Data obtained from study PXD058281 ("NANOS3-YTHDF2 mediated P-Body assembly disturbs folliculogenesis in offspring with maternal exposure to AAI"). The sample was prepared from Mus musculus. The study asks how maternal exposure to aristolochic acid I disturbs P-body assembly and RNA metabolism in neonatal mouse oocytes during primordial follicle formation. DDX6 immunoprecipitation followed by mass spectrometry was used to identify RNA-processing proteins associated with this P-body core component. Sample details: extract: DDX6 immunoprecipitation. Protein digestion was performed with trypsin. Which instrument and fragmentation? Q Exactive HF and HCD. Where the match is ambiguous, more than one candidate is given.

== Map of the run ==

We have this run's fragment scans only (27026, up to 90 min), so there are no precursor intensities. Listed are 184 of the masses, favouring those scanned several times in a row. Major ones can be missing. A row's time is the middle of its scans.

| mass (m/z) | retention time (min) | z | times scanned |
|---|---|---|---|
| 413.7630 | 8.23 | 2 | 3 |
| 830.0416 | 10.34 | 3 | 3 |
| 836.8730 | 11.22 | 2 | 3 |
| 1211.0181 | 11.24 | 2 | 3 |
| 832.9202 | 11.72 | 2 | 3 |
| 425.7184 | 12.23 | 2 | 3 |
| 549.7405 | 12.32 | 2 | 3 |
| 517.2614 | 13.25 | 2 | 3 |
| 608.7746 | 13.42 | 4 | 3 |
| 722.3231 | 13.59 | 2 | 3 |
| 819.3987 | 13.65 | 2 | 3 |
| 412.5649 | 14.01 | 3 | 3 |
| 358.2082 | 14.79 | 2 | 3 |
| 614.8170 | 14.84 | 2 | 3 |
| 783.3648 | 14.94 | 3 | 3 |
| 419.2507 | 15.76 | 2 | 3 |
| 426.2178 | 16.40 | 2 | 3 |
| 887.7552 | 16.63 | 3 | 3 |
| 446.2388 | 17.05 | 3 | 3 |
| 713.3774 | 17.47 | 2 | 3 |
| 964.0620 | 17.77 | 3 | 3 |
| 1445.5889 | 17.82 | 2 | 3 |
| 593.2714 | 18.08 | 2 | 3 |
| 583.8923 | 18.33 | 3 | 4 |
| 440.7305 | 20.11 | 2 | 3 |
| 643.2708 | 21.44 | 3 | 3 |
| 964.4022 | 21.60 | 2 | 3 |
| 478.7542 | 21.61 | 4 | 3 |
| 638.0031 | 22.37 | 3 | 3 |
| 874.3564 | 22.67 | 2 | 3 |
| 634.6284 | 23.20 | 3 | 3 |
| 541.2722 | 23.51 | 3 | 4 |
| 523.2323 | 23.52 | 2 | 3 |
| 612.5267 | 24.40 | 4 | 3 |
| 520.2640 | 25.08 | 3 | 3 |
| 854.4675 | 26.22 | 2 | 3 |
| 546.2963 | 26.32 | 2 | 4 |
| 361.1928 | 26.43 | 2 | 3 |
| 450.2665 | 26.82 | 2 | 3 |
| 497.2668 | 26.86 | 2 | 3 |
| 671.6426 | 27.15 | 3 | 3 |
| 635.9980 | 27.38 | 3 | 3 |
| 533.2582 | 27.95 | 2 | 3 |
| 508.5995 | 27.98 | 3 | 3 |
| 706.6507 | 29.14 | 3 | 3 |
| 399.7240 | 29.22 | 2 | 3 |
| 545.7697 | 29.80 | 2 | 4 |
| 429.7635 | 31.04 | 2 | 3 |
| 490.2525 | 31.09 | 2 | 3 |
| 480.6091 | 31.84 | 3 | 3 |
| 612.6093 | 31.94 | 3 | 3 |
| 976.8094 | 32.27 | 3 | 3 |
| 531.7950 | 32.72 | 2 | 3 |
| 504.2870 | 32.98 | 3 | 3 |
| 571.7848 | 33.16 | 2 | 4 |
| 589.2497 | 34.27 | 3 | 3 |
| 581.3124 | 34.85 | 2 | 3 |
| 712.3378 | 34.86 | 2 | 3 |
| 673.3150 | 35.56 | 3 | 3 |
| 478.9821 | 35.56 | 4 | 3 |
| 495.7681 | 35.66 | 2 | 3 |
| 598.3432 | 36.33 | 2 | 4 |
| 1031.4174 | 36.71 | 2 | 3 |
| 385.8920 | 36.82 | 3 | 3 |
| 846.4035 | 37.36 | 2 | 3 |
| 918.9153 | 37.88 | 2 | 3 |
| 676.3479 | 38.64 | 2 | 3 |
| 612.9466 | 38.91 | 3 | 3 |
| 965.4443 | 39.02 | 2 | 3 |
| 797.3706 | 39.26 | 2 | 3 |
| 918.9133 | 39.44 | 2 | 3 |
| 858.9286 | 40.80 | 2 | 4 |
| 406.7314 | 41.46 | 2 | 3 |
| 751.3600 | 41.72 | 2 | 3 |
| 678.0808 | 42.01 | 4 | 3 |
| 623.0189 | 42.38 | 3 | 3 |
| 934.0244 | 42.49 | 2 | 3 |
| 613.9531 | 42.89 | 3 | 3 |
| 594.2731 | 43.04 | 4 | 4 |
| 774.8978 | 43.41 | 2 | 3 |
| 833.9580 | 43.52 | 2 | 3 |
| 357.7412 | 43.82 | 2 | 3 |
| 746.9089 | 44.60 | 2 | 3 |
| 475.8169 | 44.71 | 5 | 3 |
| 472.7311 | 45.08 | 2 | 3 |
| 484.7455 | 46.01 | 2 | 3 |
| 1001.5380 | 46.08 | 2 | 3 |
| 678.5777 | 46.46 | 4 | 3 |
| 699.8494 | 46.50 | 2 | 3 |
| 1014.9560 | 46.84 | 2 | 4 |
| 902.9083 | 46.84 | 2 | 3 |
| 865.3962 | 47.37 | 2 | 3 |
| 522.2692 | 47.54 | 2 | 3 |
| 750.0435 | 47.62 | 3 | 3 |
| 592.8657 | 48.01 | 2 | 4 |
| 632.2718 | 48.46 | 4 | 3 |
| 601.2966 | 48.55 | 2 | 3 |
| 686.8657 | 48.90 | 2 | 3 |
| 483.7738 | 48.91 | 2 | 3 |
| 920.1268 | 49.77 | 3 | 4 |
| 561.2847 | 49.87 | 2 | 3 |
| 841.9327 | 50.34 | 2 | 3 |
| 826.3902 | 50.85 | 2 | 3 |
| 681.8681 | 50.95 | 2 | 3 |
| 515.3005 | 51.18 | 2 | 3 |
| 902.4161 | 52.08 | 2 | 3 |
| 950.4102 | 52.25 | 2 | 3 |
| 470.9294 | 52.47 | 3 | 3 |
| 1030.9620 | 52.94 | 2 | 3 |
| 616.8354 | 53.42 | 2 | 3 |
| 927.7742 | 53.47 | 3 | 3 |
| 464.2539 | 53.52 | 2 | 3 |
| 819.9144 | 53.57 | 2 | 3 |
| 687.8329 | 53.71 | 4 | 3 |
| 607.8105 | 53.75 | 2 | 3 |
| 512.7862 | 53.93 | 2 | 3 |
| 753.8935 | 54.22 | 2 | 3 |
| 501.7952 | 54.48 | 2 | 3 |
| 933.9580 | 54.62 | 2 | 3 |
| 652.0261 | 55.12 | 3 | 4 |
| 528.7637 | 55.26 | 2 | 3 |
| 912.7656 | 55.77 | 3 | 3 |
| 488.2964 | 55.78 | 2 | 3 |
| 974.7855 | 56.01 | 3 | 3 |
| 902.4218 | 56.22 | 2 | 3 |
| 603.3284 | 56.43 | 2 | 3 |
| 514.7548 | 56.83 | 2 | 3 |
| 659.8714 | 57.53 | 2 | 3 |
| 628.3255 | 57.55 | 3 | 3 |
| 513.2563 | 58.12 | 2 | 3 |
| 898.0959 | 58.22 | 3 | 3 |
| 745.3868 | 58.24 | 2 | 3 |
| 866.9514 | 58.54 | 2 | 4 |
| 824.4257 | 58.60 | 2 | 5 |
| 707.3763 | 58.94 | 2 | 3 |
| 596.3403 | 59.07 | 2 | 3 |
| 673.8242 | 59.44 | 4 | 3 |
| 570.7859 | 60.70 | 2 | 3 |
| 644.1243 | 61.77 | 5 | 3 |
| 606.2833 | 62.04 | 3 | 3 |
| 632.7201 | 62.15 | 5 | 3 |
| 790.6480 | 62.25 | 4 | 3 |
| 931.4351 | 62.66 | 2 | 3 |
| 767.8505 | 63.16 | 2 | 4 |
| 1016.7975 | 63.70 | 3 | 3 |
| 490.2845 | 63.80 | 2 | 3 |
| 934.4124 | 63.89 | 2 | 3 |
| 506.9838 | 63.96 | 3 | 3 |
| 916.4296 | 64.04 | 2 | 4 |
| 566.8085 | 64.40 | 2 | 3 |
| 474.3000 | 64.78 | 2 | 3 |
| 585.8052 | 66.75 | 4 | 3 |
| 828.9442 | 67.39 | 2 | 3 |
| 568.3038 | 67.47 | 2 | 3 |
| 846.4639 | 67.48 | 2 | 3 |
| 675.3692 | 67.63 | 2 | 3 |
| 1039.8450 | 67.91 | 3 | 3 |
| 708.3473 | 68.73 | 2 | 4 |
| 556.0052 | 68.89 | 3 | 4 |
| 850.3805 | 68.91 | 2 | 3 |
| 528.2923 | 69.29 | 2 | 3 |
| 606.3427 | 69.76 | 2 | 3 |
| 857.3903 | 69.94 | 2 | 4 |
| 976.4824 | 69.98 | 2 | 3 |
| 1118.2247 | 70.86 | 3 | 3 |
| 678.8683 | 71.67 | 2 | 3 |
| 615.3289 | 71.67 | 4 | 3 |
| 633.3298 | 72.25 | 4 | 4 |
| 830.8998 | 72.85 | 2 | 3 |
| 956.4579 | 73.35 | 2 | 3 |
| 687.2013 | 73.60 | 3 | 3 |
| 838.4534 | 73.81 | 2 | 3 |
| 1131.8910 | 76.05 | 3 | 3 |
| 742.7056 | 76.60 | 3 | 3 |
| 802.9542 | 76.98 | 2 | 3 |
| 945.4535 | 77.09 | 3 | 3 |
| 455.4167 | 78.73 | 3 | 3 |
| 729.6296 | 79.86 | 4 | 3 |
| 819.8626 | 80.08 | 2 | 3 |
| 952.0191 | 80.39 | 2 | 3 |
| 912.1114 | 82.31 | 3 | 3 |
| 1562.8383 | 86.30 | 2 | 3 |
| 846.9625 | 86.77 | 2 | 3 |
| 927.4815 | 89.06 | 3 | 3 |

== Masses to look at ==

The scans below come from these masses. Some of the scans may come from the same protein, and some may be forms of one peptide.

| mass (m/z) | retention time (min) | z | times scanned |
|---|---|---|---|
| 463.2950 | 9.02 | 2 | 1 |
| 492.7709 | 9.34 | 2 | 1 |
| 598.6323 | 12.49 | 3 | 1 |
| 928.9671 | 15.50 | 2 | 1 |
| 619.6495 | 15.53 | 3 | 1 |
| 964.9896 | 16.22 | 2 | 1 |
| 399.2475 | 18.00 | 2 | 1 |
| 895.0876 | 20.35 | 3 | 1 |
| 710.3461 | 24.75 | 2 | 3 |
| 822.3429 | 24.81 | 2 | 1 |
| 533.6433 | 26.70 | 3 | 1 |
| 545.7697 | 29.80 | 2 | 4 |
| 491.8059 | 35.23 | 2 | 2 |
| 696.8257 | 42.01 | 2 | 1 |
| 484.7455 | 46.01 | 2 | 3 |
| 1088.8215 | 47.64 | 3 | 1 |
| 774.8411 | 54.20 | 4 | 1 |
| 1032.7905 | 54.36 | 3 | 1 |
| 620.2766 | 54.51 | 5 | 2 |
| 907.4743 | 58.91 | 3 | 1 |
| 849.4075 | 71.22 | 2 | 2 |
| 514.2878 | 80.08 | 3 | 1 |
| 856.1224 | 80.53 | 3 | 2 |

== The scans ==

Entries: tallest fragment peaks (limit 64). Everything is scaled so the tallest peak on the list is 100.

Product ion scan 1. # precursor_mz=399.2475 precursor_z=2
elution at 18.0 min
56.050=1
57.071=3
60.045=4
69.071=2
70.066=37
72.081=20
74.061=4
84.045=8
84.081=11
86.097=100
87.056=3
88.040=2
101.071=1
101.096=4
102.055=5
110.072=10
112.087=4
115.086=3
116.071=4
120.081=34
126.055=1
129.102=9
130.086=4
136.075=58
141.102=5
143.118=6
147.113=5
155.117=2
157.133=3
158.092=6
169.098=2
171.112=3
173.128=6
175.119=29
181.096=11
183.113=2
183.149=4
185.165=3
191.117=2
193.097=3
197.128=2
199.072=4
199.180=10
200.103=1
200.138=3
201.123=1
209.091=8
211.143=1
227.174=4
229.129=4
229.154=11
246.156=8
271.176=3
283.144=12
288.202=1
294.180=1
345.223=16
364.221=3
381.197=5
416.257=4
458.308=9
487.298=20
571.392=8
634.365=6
Fragment ions: imm. P 70.066, imm. V 72.081, imm. E-H2O 84.045, imm. L/I 86.097, a1 102.055, imm. R-NH3 112.087, int VA-CO 143.118, y1-NH3 158.092, int VA 171.112, y1 175.119, int PL-CO 183.149, int LI-CO 199.180, b2-H2O 209.091, int PL 211.143, int LI 227.174, y2-NH3 229.129, y2 246.156, y3 345.223, y4 458.308, y5 571.392
Top hit: EPLIVAR
Reliability: 0.95
Source protein: Probable cysteine--tRNA ligase, mitochondrial (Cars2, Q8BYM8)

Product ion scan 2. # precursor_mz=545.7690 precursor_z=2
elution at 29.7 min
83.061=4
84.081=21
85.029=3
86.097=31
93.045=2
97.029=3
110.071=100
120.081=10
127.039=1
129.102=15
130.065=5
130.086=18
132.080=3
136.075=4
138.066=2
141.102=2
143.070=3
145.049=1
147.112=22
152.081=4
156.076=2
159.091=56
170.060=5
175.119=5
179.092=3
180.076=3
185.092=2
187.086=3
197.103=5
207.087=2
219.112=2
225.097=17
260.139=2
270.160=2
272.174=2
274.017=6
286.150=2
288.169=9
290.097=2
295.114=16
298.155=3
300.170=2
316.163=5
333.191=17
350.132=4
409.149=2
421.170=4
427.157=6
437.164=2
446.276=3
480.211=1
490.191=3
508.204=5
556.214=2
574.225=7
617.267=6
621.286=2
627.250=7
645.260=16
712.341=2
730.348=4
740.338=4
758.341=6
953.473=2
Fragment ions: imm. K-NH3 84.081, imm. L/I 86.097, imm. H 110.071, imm. F 120.081, y1-H2O 129.102, y1-NH3 130.086, y1 147.112, imm. W 159.091, a2 197.103, b2-H2O 207.087, int FA 219.112, b2 225.097, int LW-CO 272.174, int SSD 290.097, int LW 300.170, y2-NH3 316.163, y2 333.191, int SDF 350.132, b4-H2O 409.149, int SDFA 421.170, b4 427.157, int SSDF 437.164, y3 446.276, b5-H2O 556.214, b5 574.225, a6 617.267, b6-H2O 627.250, b6 645.260, a7 730.348, b7-H2O 740.338, b7 758.341, y8 953.473
Top hit: HSSDFALWK
Reliability: 0.99
Source protein: Probable cysteine--tRNA ligase, mitochondrial (Cars2, Q8BYM8)

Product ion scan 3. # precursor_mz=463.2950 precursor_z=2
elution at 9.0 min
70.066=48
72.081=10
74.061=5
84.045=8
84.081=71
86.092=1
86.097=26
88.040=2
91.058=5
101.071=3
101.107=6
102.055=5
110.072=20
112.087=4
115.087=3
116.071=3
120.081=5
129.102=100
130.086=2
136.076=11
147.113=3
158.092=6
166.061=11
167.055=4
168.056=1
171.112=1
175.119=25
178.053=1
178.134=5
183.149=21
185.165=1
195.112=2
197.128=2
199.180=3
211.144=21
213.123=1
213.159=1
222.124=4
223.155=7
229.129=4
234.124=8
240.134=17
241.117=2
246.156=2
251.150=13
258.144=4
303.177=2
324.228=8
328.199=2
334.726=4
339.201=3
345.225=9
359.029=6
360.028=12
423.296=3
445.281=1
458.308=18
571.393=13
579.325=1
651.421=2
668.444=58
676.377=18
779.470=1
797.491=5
Compared with scan 1, this peptide measures about 128.10 Da heavier. Shared peaks include that scan's y1, y2, y3, y4 and y5.
Fragment ions: imm. P 70.066, imm. V 72.081, imm. E-H2O 84.045, imm. K-NH3 84.081, imm. L/I 86.097, a1 101.107, imm. E 102.055, imm. R-NH3 112.087, y1-NH3 158.092, y1 175.119, y2-NH3 229.129, b2-H2O 240.134, b2-NH3 241.117, y2 246.156, b2 258.144, int PLI 324.228, y3-NH3 328.199, y6++ 334.726, y3 345.225, int PLIV 423.296, y4 458.308, y5 571.393, y6-NH3 651.421, y6 668.444, y7-H2O 779.470, y7 797.491
Top hit: KEPLIVAR
Reliability: 0.99
Source protein: Probable cysteine--tRNA ligase, mitochondrial (Cars2, Q8BYM8)

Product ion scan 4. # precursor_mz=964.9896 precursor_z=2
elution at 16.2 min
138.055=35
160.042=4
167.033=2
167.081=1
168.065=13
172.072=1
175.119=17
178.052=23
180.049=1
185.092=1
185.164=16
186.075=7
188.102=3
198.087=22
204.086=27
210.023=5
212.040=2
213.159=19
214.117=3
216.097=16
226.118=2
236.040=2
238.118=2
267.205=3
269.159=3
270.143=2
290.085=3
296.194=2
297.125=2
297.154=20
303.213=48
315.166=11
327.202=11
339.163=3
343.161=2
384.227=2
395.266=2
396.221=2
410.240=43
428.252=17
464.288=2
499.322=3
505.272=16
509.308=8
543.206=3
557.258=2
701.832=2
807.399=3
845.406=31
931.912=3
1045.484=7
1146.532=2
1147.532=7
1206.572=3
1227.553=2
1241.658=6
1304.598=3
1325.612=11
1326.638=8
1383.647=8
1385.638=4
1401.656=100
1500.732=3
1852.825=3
Fragment ions: int PS-H2O 167.081, y1 175.119, int PS 185.092, a2 185.164, int NT-CO 188.102, int NT-H2O 198.087, b2 213.159, int VN 214.117, int NT 216.097, int PAG 226.118, int VNT-H2O 297.154, y2 303.213, int VNT 315.166, b3 327.202, b4-H2O 410.240, b4 428.252, y4 505.272, b5-H2O 509.308, int PAGDSD 543.206, int PSATAE 557.258, y8 845.406, y10 1045.484, y11 1146.532, y11 iso1 1147.532, y13 1304.598, y14-H2O 1383.647, y14 1401.656, y15 1500.732
Top hit: LVNTVPSATAEPAGDSDKR as its M+1 isotope
Reliability: 0.99
Source protein: a variant or close relative of Probable cysteine--tRNA ligase, mitochondrial (Cars2, Q8BYM8)

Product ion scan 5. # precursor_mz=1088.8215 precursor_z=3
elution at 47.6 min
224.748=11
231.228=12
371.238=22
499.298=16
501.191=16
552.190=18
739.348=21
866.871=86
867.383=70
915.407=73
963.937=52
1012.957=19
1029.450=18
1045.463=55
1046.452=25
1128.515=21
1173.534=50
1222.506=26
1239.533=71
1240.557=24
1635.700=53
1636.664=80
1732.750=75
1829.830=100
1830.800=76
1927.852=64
Fragment ions: y3 371.238, y4 499.298, int NEEQ 501.191, b7 739.348, y15++ 866.871, y16++ 915.407, y17++ 963.937, y9 1045.463, y10 1173.534, b11-NH3 1222.506, b11 1239.533, y14 1635.700, y15 1732.750, y16 1829.830
Top hit: GHPNYGLNEEQPPPPPYSDQAC(+57.02)GEEQPVR as its M+2 isotope
Reliability: 0.90
Source protein: RIKEN cDNA 2410002F23 gene (2410002F23Rik, Q3TE80)

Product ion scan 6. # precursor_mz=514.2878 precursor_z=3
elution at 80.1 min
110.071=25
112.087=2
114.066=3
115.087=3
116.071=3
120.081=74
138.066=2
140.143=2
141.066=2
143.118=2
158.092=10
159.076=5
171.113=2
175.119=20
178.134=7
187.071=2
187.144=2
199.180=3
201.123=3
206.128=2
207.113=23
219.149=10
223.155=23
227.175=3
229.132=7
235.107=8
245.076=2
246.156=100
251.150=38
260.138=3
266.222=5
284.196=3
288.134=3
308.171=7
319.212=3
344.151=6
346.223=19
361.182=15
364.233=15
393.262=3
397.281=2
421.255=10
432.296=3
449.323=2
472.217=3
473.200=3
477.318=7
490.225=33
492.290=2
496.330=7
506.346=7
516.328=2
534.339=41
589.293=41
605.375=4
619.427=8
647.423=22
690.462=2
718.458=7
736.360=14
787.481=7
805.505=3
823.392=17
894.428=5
Fragment ions: imm. H 110.071, imm. R-NH3 112.087, imm. F 120.081, int AS-H2O 141.066, int LG-CO 143.118, y1-NH3 158.092, int AS 159.076, int LG 171.113, y1 175.119, int DA 187.071, int LL-CO 199.180, int SF-CO 207.113, a2 223.155, int LL 227.175, y2-NH3 229.132, int SF 235.107, int ED 245.076, y2 246.156, b2 251.150, int LLG 284.196, b3-H2O 346.223, y3 361.182, b3 364.233, int LLLG 397.281, a4 449.323, y4-H2O 472.217, y4-NH3 473.200, b4 477.318, y4 490.225, a5 506.346, b5-H2O 516.328, b5 534.339, y5 589.293, a6 619.427, b6 647.423, a7 690.462, b7 718.458, y6 736.360, b8-H2O 787.481, y7 823.392, y8 894.428
Top hit: HLLLGLASFVEDAR
Reliability: 0.99
Source protein: Probable cysteine--tRNA ligase, mitochondrial (Cars2, Q8BYM8)

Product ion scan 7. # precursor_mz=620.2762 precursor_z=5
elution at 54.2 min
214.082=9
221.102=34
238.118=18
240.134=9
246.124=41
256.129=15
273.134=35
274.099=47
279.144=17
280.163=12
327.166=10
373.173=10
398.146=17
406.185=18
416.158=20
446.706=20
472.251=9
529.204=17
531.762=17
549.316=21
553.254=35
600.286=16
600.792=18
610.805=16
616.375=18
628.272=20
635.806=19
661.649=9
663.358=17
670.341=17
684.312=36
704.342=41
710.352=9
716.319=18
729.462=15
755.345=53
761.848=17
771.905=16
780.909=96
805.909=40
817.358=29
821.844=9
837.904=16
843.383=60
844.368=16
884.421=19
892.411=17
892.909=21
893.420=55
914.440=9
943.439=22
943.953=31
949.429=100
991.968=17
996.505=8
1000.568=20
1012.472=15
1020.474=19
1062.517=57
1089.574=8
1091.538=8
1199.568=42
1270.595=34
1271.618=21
Fragment ions: int GPT-H2O 238.118, int GPT 256.129, b3 274.099, b4 373.173, int YDH 416.158, y7++ 446.706, y9++ 531.762, y10++ 600.286, y10++ iso1 600.792, b6-H2O 628.272, y11++ 635.806, y17+++ 661.649, y5 684.312, y12++ 704.342, b19+++ 716.319, y6 755.345, y13++ 761.848, y21+++ 817.358, y14++ 843.383, y15-NH3++ 884.421, y7 892.411, y15++ 892.909, y7 iso1 893.420, y16++ 943.439, y8 949.429, y17++ 991.968, y18++ 1020.474, y9 1062.517, y10 1199.568, y11 1270.595
Top hit: SDAVSWYSC(+57.02)GPTVYDHAHLGHAC(+57.02)SYVR as its M+2 isotope
Reliability: 0.99
Source protein: Probable cysteine--tRNA ligase, mitochondrial (Cars2, Q8BYM8)

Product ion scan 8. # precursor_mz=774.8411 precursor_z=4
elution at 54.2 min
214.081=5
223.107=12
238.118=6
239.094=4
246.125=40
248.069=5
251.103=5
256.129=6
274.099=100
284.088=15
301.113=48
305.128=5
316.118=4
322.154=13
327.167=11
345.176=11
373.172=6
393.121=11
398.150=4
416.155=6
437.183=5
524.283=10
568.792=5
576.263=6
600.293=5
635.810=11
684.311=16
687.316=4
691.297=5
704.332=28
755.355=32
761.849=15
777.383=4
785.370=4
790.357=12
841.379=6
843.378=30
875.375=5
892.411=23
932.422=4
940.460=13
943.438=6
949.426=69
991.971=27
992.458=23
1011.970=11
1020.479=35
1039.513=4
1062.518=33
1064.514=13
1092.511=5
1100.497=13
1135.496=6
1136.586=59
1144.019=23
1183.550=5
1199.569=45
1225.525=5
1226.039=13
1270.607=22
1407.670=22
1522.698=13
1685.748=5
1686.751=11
Fragment ions: int YS-CO 223.107, int GPT-H2O 238.118, int SC(+57.02) 248.069, int YS 251.103, int GPT 256.129, b3 274.099, a4 345.176, b4 373.172, int YDH 416.155, int SWY 437.183, y4 524.283, int PTVYD 576.263, y10++ 600.293, y11++ 635.810, y5 684.311, y12++ 704.332, y6 755.355, y13++ 761.849, y14++ 843.378, y7-NH3 875.375, y7 892.411, y8-NH3 932.422, y16++ 943.438, y8 949.426, y17++ 991.971, y18-NH3++ 1011.970, y18++ 1020.479, y9 1062.518, y19++ 1100.497, y20-NH3++ 1135.496, y20++ 1144.019, y10 1199.569, y21++ 1225.525, y11 1270.607, y12 1407.670, y13 1522.698, y14 1685.748, y14 iso1 1686.751
Top hit: SDAVSWYSC(+57.02)GPTVYDHAHLGHAC(+57.02)SYVR as its M+1 isotope
Reliability: 0.99
Source protein: Probable cysteine--tRNA ligase, mitochondrial (Cars2, Q8BYM8)

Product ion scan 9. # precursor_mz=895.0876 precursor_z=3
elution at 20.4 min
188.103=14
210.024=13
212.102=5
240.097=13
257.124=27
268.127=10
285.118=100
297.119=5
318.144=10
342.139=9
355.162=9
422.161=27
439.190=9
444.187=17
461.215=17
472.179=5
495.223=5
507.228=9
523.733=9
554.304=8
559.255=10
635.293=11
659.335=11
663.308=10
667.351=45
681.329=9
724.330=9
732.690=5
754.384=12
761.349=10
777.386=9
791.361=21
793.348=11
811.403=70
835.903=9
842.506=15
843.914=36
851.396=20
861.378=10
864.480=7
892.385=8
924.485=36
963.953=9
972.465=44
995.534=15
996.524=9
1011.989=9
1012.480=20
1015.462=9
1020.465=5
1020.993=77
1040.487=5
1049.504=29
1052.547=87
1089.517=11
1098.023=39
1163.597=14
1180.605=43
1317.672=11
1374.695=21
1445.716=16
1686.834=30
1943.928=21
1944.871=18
Fragment ions: int NP 212.102, int QGA 257.124, int GPP(+15.99) 268.127, int P(+15.99)GN 285.118, b3 318.144, int PP(+15.99)GS 355.162, int P(+15.99)GNPG 439.190, b5-NH3 472.179, int P(+15.99)GAAGH 507.228, y6 554.304, y14++ 659.335, y7 667.351, y8 754.384, y9 811.403, y19++ 843.914, b10-H2O 892.385, y10 924.485, y22-NH3++ 963.953, y22++ 972.465, y11 995.534, y23-H2O++ 1011.989, y23-NH3++ 1012.480, y23++ 1020.993, y24-H2O++ 1040.487, y24++ 1049.504, y12 1052.547, y25-NH3++ 1089.517, y25++ 1098.023, y13 1180.605, y14 1317.672, y15 1374.695, y16 1445.716, y19 1686.834, y22 1943.928
Top hit: GFP(+15.99)GNPGPP(+15.99)GSP(+15.99)GAAGHQGAIGSP(+15.99)GPAGPR
Reliability: 0.70
Not ruled out: something unlisted - 0.30
Source protein: Collagen alpha-1(III) chain (Col3a1, P08121), if the peptide is right

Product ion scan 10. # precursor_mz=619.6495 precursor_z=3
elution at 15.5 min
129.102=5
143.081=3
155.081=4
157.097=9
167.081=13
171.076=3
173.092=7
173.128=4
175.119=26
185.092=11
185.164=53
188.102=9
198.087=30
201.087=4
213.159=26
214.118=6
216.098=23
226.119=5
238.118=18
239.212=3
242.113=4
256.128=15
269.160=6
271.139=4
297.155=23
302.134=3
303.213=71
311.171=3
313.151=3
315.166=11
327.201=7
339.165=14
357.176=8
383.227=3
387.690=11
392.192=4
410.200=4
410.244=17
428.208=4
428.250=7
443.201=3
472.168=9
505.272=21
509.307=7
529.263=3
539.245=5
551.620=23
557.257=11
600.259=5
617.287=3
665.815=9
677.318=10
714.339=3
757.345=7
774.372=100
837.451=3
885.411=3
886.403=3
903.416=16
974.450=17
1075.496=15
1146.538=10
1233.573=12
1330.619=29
Fragment ions: int PG 155.081, int PS-CO 157.097, int PS-H2O 167.081, int AT 173.092, y1 175.119, int PS 185.092, a2 185.164, int NT-CO 188.102, int NT-H2O 198.087, int AE 201.087, b2 213.159, int VN 214.118, int NT 216.098, int PSA-H2O 238.118, int PSA 256.128, int VNT-H2O 297.155, int TAE 302.134, y2 303.213, int VNT 315.166, b3 327.201, y6++ 339.165, int PSAT 357.176, y7++ 387.690, b4 428.250, y8-H2O++ 443.201, int PGDSD 472.168, y4 505.272, b5-H2O 509.307, int PSATAE 557.257, int PGDSDK 600.259, y12++ 617.287, y13++ 665.815, y6 677.318, y7-NH3 757.345, y7 774.372, y8-H2O 885.411, y8 903.416, y9 974.450, y10 1075.496, y11 1146.538, y12 1233.573, y13 1330.619
Top hit: LVNTVPSATAEPGDSDKR
Reliability: 0.99
Source protein: Probable cysteine--tRNA ligase, mitochondrial (Cars2, Q8BYM8)

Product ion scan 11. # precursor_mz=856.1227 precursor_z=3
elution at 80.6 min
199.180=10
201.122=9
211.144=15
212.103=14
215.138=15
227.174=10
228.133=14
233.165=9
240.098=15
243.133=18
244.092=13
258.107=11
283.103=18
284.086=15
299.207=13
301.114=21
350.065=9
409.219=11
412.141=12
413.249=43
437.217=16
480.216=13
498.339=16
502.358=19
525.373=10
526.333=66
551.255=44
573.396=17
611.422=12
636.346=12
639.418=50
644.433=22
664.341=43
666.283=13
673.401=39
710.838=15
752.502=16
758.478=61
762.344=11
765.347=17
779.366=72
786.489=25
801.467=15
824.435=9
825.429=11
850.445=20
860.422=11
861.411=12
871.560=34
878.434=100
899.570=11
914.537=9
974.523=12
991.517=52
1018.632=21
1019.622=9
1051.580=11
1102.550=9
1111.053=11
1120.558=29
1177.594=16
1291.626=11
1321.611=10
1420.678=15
Fragment ions: int II-CO 199.180, int LE-CO 215.138, int II 227.174, int NI 228.133, int EQ-H2O 240.098, int LE 243.133, int NE 244.092, int EQ 258.107, int EGN-H2O 283.103, int EGN 301.114, a4 409.219, b4 437.217, int HNIN(+0.98) 480.216, b5 551.255, a6 636.346, b6 664.341, b13++ 710.838, y7 758.478, b7-NH3 762.344, b7 779.366, precursor-NH3+++ 850.445, b8-H2O 860.422, b8-NH3 861.411, y8 871.560, b8 878.434, b9 991.517, y9 1018.632, b10-H2O 1102.550, b10 1120.558, b11 1177.594, b12 1291.626, b13 1420.678
Top hit: LGEHNIN(+0.98)VLEGNEQFIDAAKIIK
Reliability: 0.98
Source protein: trypsin (Prss1, Q9Z1R9)

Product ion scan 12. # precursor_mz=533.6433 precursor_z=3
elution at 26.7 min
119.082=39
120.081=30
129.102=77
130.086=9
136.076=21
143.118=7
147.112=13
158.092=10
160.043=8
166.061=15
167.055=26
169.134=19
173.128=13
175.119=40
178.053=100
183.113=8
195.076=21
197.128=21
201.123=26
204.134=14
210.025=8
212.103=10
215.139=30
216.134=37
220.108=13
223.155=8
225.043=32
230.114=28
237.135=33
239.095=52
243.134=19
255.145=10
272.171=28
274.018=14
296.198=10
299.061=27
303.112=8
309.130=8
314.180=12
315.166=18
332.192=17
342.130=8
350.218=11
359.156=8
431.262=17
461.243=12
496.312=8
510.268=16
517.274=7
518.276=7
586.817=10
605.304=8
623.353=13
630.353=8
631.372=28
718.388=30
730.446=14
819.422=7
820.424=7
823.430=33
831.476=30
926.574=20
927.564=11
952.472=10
Fragment ions: y1-H2O 129.102, y1-NH3 130.086, y1 147.112, y2 204.134, b2-H2O 212.103, y4++ 216.134, b2 230.114, int PVV 296.198, y3-H2O 314.180, y3-NH3 315.166, y3 332.192, b3-NH3 342.130, b3 359.156, y4 431.262, int PVVSL 496.312, y6 631.372, b14-NH3++ 718.388, y7 730.446, y9 926.574
Top hit: TQEVSKPVVSLVQGK
Reliability: 0.99
Source protein: Caprin-2 (Caprin2, Q05A80)

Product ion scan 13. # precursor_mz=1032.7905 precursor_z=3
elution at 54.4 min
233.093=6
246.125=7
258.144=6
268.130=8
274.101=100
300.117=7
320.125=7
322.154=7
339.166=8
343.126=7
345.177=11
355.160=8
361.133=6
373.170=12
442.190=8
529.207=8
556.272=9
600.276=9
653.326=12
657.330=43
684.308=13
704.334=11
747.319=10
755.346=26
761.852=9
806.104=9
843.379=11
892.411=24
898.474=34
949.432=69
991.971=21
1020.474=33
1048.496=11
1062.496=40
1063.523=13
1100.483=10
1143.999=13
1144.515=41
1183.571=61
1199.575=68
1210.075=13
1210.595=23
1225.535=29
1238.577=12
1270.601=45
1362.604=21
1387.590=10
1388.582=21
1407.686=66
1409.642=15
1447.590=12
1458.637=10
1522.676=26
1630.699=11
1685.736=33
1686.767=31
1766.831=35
Fragment ions: int AVS 258.144, b3 274.101, a4 345.177, b4-H2O 355.160, b4 373.170, b5-H2O 442.190, y10++ 600.276, y5 684.308, y12++ 704.334, y6 755.346, y13++ 761.852, y14++ 843.379, y7 892.411, y8 949.432, y17++ 991.971, y18++ 1020.474, y9 1062.496, y19++ 1100.483, y20++ 1143.999, y10 1199.575, y21++ 1225.535, y11 1270.601, y12 1407.686, y13 1522.676, y14 1685.736, y15-H2O 1766.831
Top hit: SDAVSWYSC(+57.02)GPTVYDHAHLGHAC(+57.02)SYVR as its M+1 isotope
Reliability: 0.99
Source protein: Probable cysteine--tRNA ligase, mitochondrial (Cars2, Q8BYM8)

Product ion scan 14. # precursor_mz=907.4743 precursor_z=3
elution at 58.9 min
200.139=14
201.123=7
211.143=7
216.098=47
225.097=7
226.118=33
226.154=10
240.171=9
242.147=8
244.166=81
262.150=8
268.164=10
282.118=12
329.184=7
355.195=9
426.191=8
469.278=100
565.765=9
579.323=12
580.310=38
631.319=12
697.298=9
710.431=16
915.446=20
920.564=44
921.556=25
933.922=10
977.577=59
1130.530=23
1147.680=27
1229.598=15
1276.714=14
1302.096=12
Fragment ions: b2 200.139, int PL 211.143, int SQ 216.098, int QP 226.118, y2-H2O 226.154, y2 244.166, int LGP 268.164, b3 329.184, y3-NH3 355.195, b4-H2O 426.191, y4 469.278, b10++ 565.765, y5-NH3 580.310, y6 710.431, b8 915.446, y8 920.564, y9 977.577, b10 1130.530, y11 1147.680, b11 1229.598, y12 1276.714
Top hit: AKEDKDLDSQVSQEGLGPLLQPQPK
Reliability: 0.99
Source protein: HCLS1-associated protein X-1 (Hax1, O35387)

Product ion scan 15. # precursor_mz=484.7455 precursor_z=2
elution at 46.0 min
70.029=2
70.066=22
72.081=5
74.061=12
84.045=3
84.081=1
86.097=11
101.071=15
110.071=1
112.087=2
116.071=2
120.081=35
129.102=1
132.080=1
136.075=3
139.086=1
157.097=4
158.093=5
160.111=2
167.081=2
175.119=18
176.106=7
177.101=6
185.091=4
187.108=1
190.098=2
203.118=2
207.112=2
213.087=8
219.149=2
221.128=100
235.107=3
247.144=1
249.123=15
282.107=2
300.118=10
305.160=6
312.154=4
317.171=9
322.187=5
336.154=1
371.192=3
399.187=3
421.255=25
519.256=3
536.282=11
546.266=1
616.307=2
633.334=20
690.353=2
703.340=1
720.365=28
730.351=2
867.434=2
Fragment ions: imm. P 70.066, imm. V 72.081, a1 74.061, imm. R-NH3 112.087, imm. F 120.081, int SP-CO 157.097, y1-NH3 158.093, int SP-H2O 167.081, y1 175.119, int SP 185.091, int FS-CO 207.112, int PD 213.087, int VF-CO 219.149, a2 221.128, int FS 235.107, int VF 247.144, b2 249.123, int SPD-H2O 282.107, int SPD 300.118, y2-NH3 305.160, int PDV 312.154, y5++ 317.171, y2 322.187, b3 336.154, int SPDV 399.187, y3 421.255, y4-NH3 519.256, y4 536.282, y5-NH3 616.307, y5 633.334, y6-NH3 703.340, y6 720.365, y7 867.434
Top hit: TFSPDVFR
Reliability: 0.99
Source protein: Probable cysteine--tRNA ligase, mitochondrial (Cars2, Q8BYM8)

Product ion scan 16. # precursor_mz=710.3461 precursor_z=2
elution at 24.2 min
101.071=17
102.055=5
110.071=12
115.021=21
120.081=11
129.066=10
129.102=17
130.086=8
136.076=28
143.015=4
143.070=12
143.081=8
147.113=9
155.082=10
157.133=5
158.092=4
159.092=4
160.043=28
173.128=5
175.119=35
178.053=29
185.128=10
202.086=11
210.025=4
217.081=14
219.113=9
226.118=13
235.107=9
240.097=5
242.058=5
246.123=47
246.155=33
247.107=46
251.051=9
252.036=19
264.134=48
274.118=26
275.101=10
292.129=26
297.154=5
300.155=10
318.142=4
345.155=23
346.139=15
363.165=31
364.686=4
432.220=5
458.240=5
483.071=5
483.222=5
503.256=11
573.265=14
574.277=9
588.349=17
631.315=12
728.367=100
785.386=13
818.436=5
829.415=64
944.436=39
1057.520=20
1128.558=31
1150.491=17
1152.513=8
Fragment ions: a1 101.071, imm. E 102.055, int GA 129.066, imm. Y 136.076, int AA 143.081, int PG 155.082, int AL-CO 157.133, y1-NH3 158.092, y1 175.119, int AL 185.128, int DT 217.081, int PGA 226.118, int YA 235.107, y2 246.155, a2 264.134, b2-H2O 274.118, b2-NH3 275.101, b2 292.129, int PGAA 297.154, int ALD 300.155, b3-H2O 345.155, b3-NH3 346.139, b3 363.165, y8++ 364.686, y4 432.220, b4-H2O 458.240, int PGAAGE 483.222, y5 503.256, b5-H2O 573.265, y7 631.315, y8 728.367, y9 829.415, y10 944.436, y11 1057.520, y12 1128.558
Top hit: QYALDTPGAAGEAR
Reliability: 0.99
Source protein: Probable cysteine--tRNA ligase, mitochondrial (Cars2, Q8BYM8)

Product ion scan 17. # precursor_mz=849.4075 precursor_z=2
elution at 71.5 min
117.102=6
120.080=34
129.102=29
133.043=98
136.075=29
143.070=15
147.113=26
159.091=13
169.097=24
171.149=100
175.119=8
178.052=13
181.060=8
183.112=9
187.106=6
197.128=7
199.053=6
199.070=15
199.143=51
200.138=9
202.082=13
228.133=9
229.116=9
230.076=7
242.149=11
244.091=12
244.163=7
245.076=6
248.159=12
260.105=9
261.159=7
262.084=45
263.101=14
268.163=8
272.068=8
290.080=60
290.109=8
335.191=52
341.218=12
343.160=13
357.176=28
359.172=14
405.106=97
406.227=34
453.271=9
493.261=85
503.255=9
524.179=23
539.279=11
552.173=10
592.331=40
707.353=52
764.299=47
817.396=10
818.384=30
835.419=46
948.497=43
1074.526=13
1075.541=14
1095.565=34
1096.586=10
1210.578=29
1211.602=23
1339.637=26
Fragment ions: imm. F 120.080, y1-H2O 129.102, imm. C(cam) 133.043, y1 147.113, int VS-H2O 169.097, a2 171.149, int VS 187.106, b2 199.143, int LQ 242.149, int QD 244.091, int ED 245.076, y2 248.159, int VC(+57.02) 260.105, int FL 261.159, int C(+57.02)E-CO 262.084, int DF 263.101, int C(+57.02)E-H2O 272.068, int C(+57.02)E 290.080, y3 335.191, int QDV 343.160, int LQD 357.176, b3 359.172, int C(+57.02)ED 405.106, y4 406.227, y5 493.261, y10-H2O++ 539.279, int C(+57.02)EDF 552.173, y6 592.331, y7 707.353, y8-H2O 817.396, y8-NH3 818.384, y8 835.419, y9 948.497, y10 1095.565, y11 1210.578, y12 1339.637
Top hit: VVC(+57.02)EDFLQDVSASTK
Reliability: 0.99
Source protein: Poly [ADP-ribose] polymerase (Parp1, Q921K2)

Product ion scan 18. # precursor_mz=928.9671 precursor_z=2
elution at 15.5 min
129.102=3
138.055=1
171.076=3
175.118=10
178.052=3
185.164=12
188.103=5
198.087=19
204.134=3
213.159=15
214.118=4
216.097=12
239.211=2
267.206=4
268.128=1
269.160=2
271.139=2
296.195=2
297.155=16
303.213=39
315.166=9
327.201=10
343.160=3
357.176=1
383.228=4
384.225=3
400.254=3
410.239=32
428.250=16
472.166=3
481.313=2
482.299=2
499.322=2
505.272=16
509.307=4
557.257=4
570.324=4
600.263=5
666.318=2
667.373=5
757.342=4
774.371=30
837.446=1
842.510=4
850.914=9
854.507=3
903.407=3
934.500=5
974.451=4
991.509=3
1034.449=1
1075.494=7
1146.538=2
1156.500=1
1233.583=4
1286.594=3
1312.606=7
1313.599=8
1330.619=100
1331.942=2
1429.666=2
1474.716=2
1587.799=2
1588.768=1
Same neutral mass as scan 10, at another charge and at about the same time. Shared peaks include scan 10's y2, y4, y7, y8, y9, y10, y11 and y13.
Fragment ions: y1 175.118, a2 185.164, int NT-CO 188.103, int NT-H2O 198.087, b2 213.159, int VN 214.118, int NT 216.097, int VNT-H2O 297.155, y2 303.213, int VNT 315.166, b3 327.201, int PSAT 357.176, a4 400.254, b4-H2O 410.239, b4 428.250, int PGDSD 472.166, y4 505.272, b5-H2O 509.307, int PSATAE 557.257, int PGDSDK 600.263, y7-NH3 757.342, y7 774.371, y8 903.407, y9 974.451, y10 1075.494, y11 1146.538, y13-H2O 1312.606, y13-NH3 1313.599, y13 1330.619
Top hit: LVNTVPSATAEPGDSDKR
Reliability: 0.99
Source protein: Probable cysteine--tRNA ligase, mitochondrial (Cars2, Q8BYM8)

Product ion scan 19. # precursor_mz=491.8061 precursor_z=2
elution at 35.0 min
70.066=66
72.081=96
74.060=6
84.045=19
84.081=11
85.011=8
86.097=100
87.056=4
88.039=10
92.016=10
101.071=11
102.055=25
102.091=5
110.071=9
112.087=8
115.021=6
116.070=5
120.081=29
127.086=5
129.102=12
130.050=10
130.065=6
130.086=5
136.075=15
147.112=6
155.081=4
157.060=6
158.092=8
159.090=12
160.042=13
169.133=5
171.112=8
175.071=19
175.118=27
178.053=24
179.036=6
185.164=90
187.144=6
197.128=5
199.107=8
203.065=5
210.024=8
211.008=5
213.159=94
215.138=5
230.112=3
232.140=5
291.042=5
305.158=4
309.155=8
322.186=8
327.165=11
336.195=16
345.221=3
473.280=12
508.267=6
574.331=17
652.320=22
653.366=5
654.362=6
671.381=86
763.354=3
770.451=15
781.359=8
Fragment ions: imm. P 70.066, imm. V 72.081, imm. T 74.060, imm. Q-NH3 84.045, imm. L/I 86.097, imm. Q 101.071, imm. R-NH3 112.087, y1-NH3 158.092, int VP-CO 169.133, int IG 171.112, y1 175.118, a2 185.164, int VP 197.128, int PT 199.107, b2 213.159, int TQ 230.112, y2 232.140, int PTQ-H2O 309.155, int PTQ 327.165, y6++ 336.195, y3 345.221, y4 473.280, y5 574.331, y6-H2O 653.366, y6 671.381, y7 770.451
Top hit: VLVPTQIGR
Reliability: 0.99
Source protein: RIKEN cDNA 2410002F23 gene (2410002F23Rik, Q3TE80)

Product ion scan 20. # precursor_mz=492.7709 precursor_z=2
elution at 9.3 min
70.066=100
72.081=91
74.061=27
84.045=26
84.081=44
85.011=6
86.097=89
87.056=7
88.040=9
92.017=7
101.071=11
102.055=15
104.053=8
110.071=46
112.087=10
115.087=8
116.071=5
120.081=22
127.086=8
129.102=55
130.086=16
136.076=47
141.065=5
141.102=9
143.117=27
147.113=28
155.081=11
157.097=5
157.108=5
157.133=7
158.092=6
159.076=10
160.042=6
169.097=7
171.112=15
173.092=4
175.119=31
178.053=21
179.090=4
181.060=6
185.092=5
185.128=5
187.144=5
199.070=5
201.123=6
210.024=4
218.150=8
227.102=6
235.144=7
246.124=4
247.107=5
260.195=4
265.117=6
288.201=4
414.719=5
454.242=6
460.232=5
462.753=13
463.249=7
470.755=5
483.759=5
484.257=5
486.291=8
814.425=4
Fragment ions: imm. P 70.066, imm. V 72.081, imm. E-H2O 84.045, imm. K-NH3 84.081, imm. L/I 86.097, imm. E 102.055, y1-H2O 129.102, y1-NH3 130.086, a2 143.117, y1 147.113, b2 171.112, y2 260.195, precursor-NH3++ 484.257, y4 486.291, y8 814.425
Top hit: VASGPSPEIK
Reliability: 0.90
Source protein: Nephrocystin-4 (Nphp4, P59240)

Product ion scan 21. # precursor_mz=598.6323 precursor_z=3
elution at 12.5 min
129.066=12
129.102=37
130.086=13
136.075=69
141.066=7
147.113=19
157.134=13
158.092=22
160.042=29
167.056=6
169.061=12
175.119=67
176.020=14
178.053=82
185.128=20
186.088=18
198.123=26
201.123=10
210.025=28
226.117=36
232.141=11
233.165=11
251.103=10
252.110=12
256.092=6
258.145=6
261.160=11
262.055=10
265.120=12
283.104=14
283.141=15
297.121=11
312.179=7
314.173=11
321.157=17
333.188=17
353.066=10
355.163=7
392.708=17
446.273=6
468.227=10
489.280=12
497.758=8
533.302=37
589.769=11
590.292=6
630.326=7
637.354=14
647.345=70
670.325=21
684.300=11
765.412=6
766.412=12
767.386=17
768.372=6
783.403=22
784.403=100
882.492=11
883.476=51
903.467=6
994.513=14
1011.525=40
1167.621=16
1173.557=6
Fragment ions: y1-NH3 158.092, y1 175.119, int QG 186.088, a2 198.123, int SL 201.123, b2 226.117, y2 232.141, int HN 252.110, int TGV 258.145, b3 283.141, y3 333.188, y7++ 392.708, y4 446.273, y9-NH3++ 497.758, y5 533.302, y6-NH3 630.326, y6 647.345, b7 684.300, y7-NH3 767.386, y7 784.403, y8 883.476, y9-NH3 994.513, y9 1011.525, y11 1167.621
Top hit: PQGQDTGVQVHNSLTGR
Reliability: 0.99
Source protein: Probable cysteine--tRNA ligase, mitochondrial (Cars2, Q8BYM8)

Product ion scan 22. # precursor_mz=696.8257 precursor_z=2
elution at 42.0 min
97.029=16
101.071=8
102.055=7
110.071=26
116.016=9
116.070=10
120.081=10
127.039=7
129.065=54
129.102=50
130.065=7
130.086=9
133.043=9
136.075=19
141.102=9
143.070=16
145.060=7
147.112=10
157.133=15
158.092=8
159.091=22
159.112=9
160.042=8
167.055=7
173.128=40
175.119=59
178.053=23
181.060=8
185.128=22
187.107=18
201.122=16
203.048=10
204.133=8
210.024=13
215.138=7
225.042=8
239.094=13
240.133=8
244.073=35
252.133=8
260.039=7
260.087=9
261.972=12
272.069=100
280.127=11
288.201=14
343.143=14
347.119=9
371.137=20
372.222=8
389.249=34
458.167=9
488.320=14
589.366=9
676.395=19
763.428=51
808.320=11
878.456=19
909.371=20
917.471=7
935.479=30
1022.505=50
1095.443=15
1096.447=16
Fragment ions: imm. Q 101.071, imm. C(cam) 133.043, int SG 145.060, y1-NH3 158.092, int VS-CO 159.112, int TV-CO 173.128, y1 175.119, int VS 187.107, int TV 201.122, int TL 215.138, a2 244.073, int SGD 260.087, b2 272.069, y2 288.201, a3 343.143, int SGDS 347.119, b3 371.137, y3-NH3 372.222, y3 389.249, b4 458.167, y4 488.320, y5 589.366, y6 676.395, y7 763.428, y8 878.456, y9-H2O 917.471, y9 935.479, y10 1022.505
Top hit: (-17.03)-QC(+57.02)VSGDSSTVTLR
Reliability: 0.99
Source protein: Probable cysteine--tRNA ligase, mitochondrial (Cars2, Q8BYM8)

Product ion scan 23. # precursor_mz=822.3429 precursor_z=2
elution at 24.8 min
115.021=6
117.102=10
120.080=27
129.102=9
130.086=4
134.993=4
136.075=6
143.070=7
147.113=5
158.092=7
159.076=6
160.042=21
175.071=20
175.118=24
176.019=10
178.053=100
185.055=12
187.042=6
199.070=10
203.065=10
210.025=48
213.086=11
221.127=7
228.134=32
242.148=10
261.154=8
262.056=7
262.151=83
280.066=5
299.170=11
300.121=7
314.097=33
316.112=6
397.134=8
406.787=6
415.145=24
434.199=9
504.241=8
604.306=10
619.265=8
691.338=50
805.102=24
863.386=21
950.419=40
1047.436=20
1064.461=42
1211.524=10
Fragment ions: imm. F 120.080, y1-NH3 158.092, a2 175.071, y1 175.118, b2-H2O 185.055, b2 203.065, int GLG 228.134, y2 262.151, b3-H2O 314.097, b4-H2O 415.145, y4 434.199, y6 604.306, y7 691.338, y9 863.386, y10 950.419, y11-NH3 1047.436, y11 1064.461, y12 1211.524
Top hit: DSETFNSGDSGLGDSR
Reliability: 0.99
Source protein: Caprin-2 (Caprin2, Q05A80)

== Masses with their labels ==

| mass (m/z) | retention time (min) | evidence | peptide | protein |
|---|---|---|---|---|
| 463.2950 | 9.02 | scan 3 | KEPLIVAR | Cars2 |
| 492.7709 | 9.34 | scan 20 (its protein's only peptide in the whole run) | VASGPSPEIK | Nphp4 (rests on one peptide) |
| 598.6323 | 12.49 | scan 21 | PQGQDTGVQVHNSLTGR | Cars2 |
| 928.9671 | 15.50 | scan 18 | LVNTVPSATAEPGDSDKR | Cars2 |
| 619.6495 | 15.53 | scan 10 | LVNTVPSATAEPGDSDKR | Cars2 |
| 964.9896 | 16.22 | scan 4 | LVNTVPSATAEPAGDSDKR as its M+1 isotope | a variant or close relative of Cars2 |
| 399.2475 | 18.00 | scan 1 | EPLIVAR | Cars2 |
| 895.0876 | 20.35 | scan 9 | GFP(+15.99)GNPGPP(+15.99)GSP(+15.99)GAAGHQGAIGSP(+15.99)GPAGPR (uncertain) | Col3a1, if the peptide is right |
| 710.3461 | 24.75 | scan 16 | QYALDTPGAAGEAR | Cars2 |
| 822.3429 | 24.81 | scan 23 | DSETFNSGDSGLGDSR | Caprin2 |
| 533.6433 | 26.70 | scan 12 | TQEVSKPVVSLVQGK | Caprin2 |
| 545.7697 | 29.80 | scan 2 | HSSDFALWK | Cars2 |
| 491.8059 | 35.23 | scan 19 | VLVPTQIGR | RIKEN cDNA 2410002F23 gene (Q3TE80) |
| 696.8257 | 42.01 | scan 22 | (-17.03)-QC(+57.02)VSGDSSTVTLR | Cars2 |
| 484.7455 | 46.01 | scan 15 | TFSPDVFR | Cars2 |
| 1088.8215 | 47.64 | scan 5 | GHPNYGLNEEQPPPPPYSDQAC(+57.02)GEEQPVR as its M+2 isotope | RIKEN cDNA 2410002F23 gene (Q3TE80) |
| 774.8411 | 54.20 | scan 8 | SDAVSWYSC(+57.02)GPTVYDHAHLGHAC(+57.02)SYVR as its M+1 isotope | Cars2 |
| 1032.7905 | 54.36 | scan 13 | SDAVSWYSC(+57.02)GPTVYDHAHLGHAC(+57.02)SYVR as its M+1 isotope | Cars2 |
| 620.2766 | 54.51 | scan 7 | SDAVSWYSC(+57.02)GPTVYDHAHLGHAC(+57.02)SYVR as its M+2 isotope | Cars2 |
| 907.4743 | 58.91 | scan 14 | AKEDKDLDSQVSQEGLGPLLQPQPK | Hax1 |
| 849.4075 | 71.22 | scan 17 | VVC(+57.02)EDFLQDVSASTK | Parp1 |
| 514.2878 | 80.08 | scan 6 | HLLLGLASFVEDAR | Cars2 |
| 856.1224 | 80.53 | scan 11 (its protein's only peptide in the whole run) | LGEHNIN(+0.98)VLEGNEQFIDAAKIIK | Prss1 (rests on one peptide) |

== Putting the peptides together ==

- Scans 1, 2, 3, 4, 6, 7, 8, 10, 13, 15, 16, 18, 21 and 22: 11 peptides of Probable cysteine--tRNA ligase, mitochondrial (Cars2, Q8BYM8) or of its close relatives.
- Scans 5 and 19: 2 peptides of RIKEN cDNA 2410002F23 gene (2410002F23Rik, Q3TE80). These scans cover residues 5-13 and 254-282 of its 284 residues.
- Scans 12 and 23: 2 peptides of Caprin-2 (Caprin2, Q05A80). These scans cover residues 345-359 and 857-872 of its 1031 residues.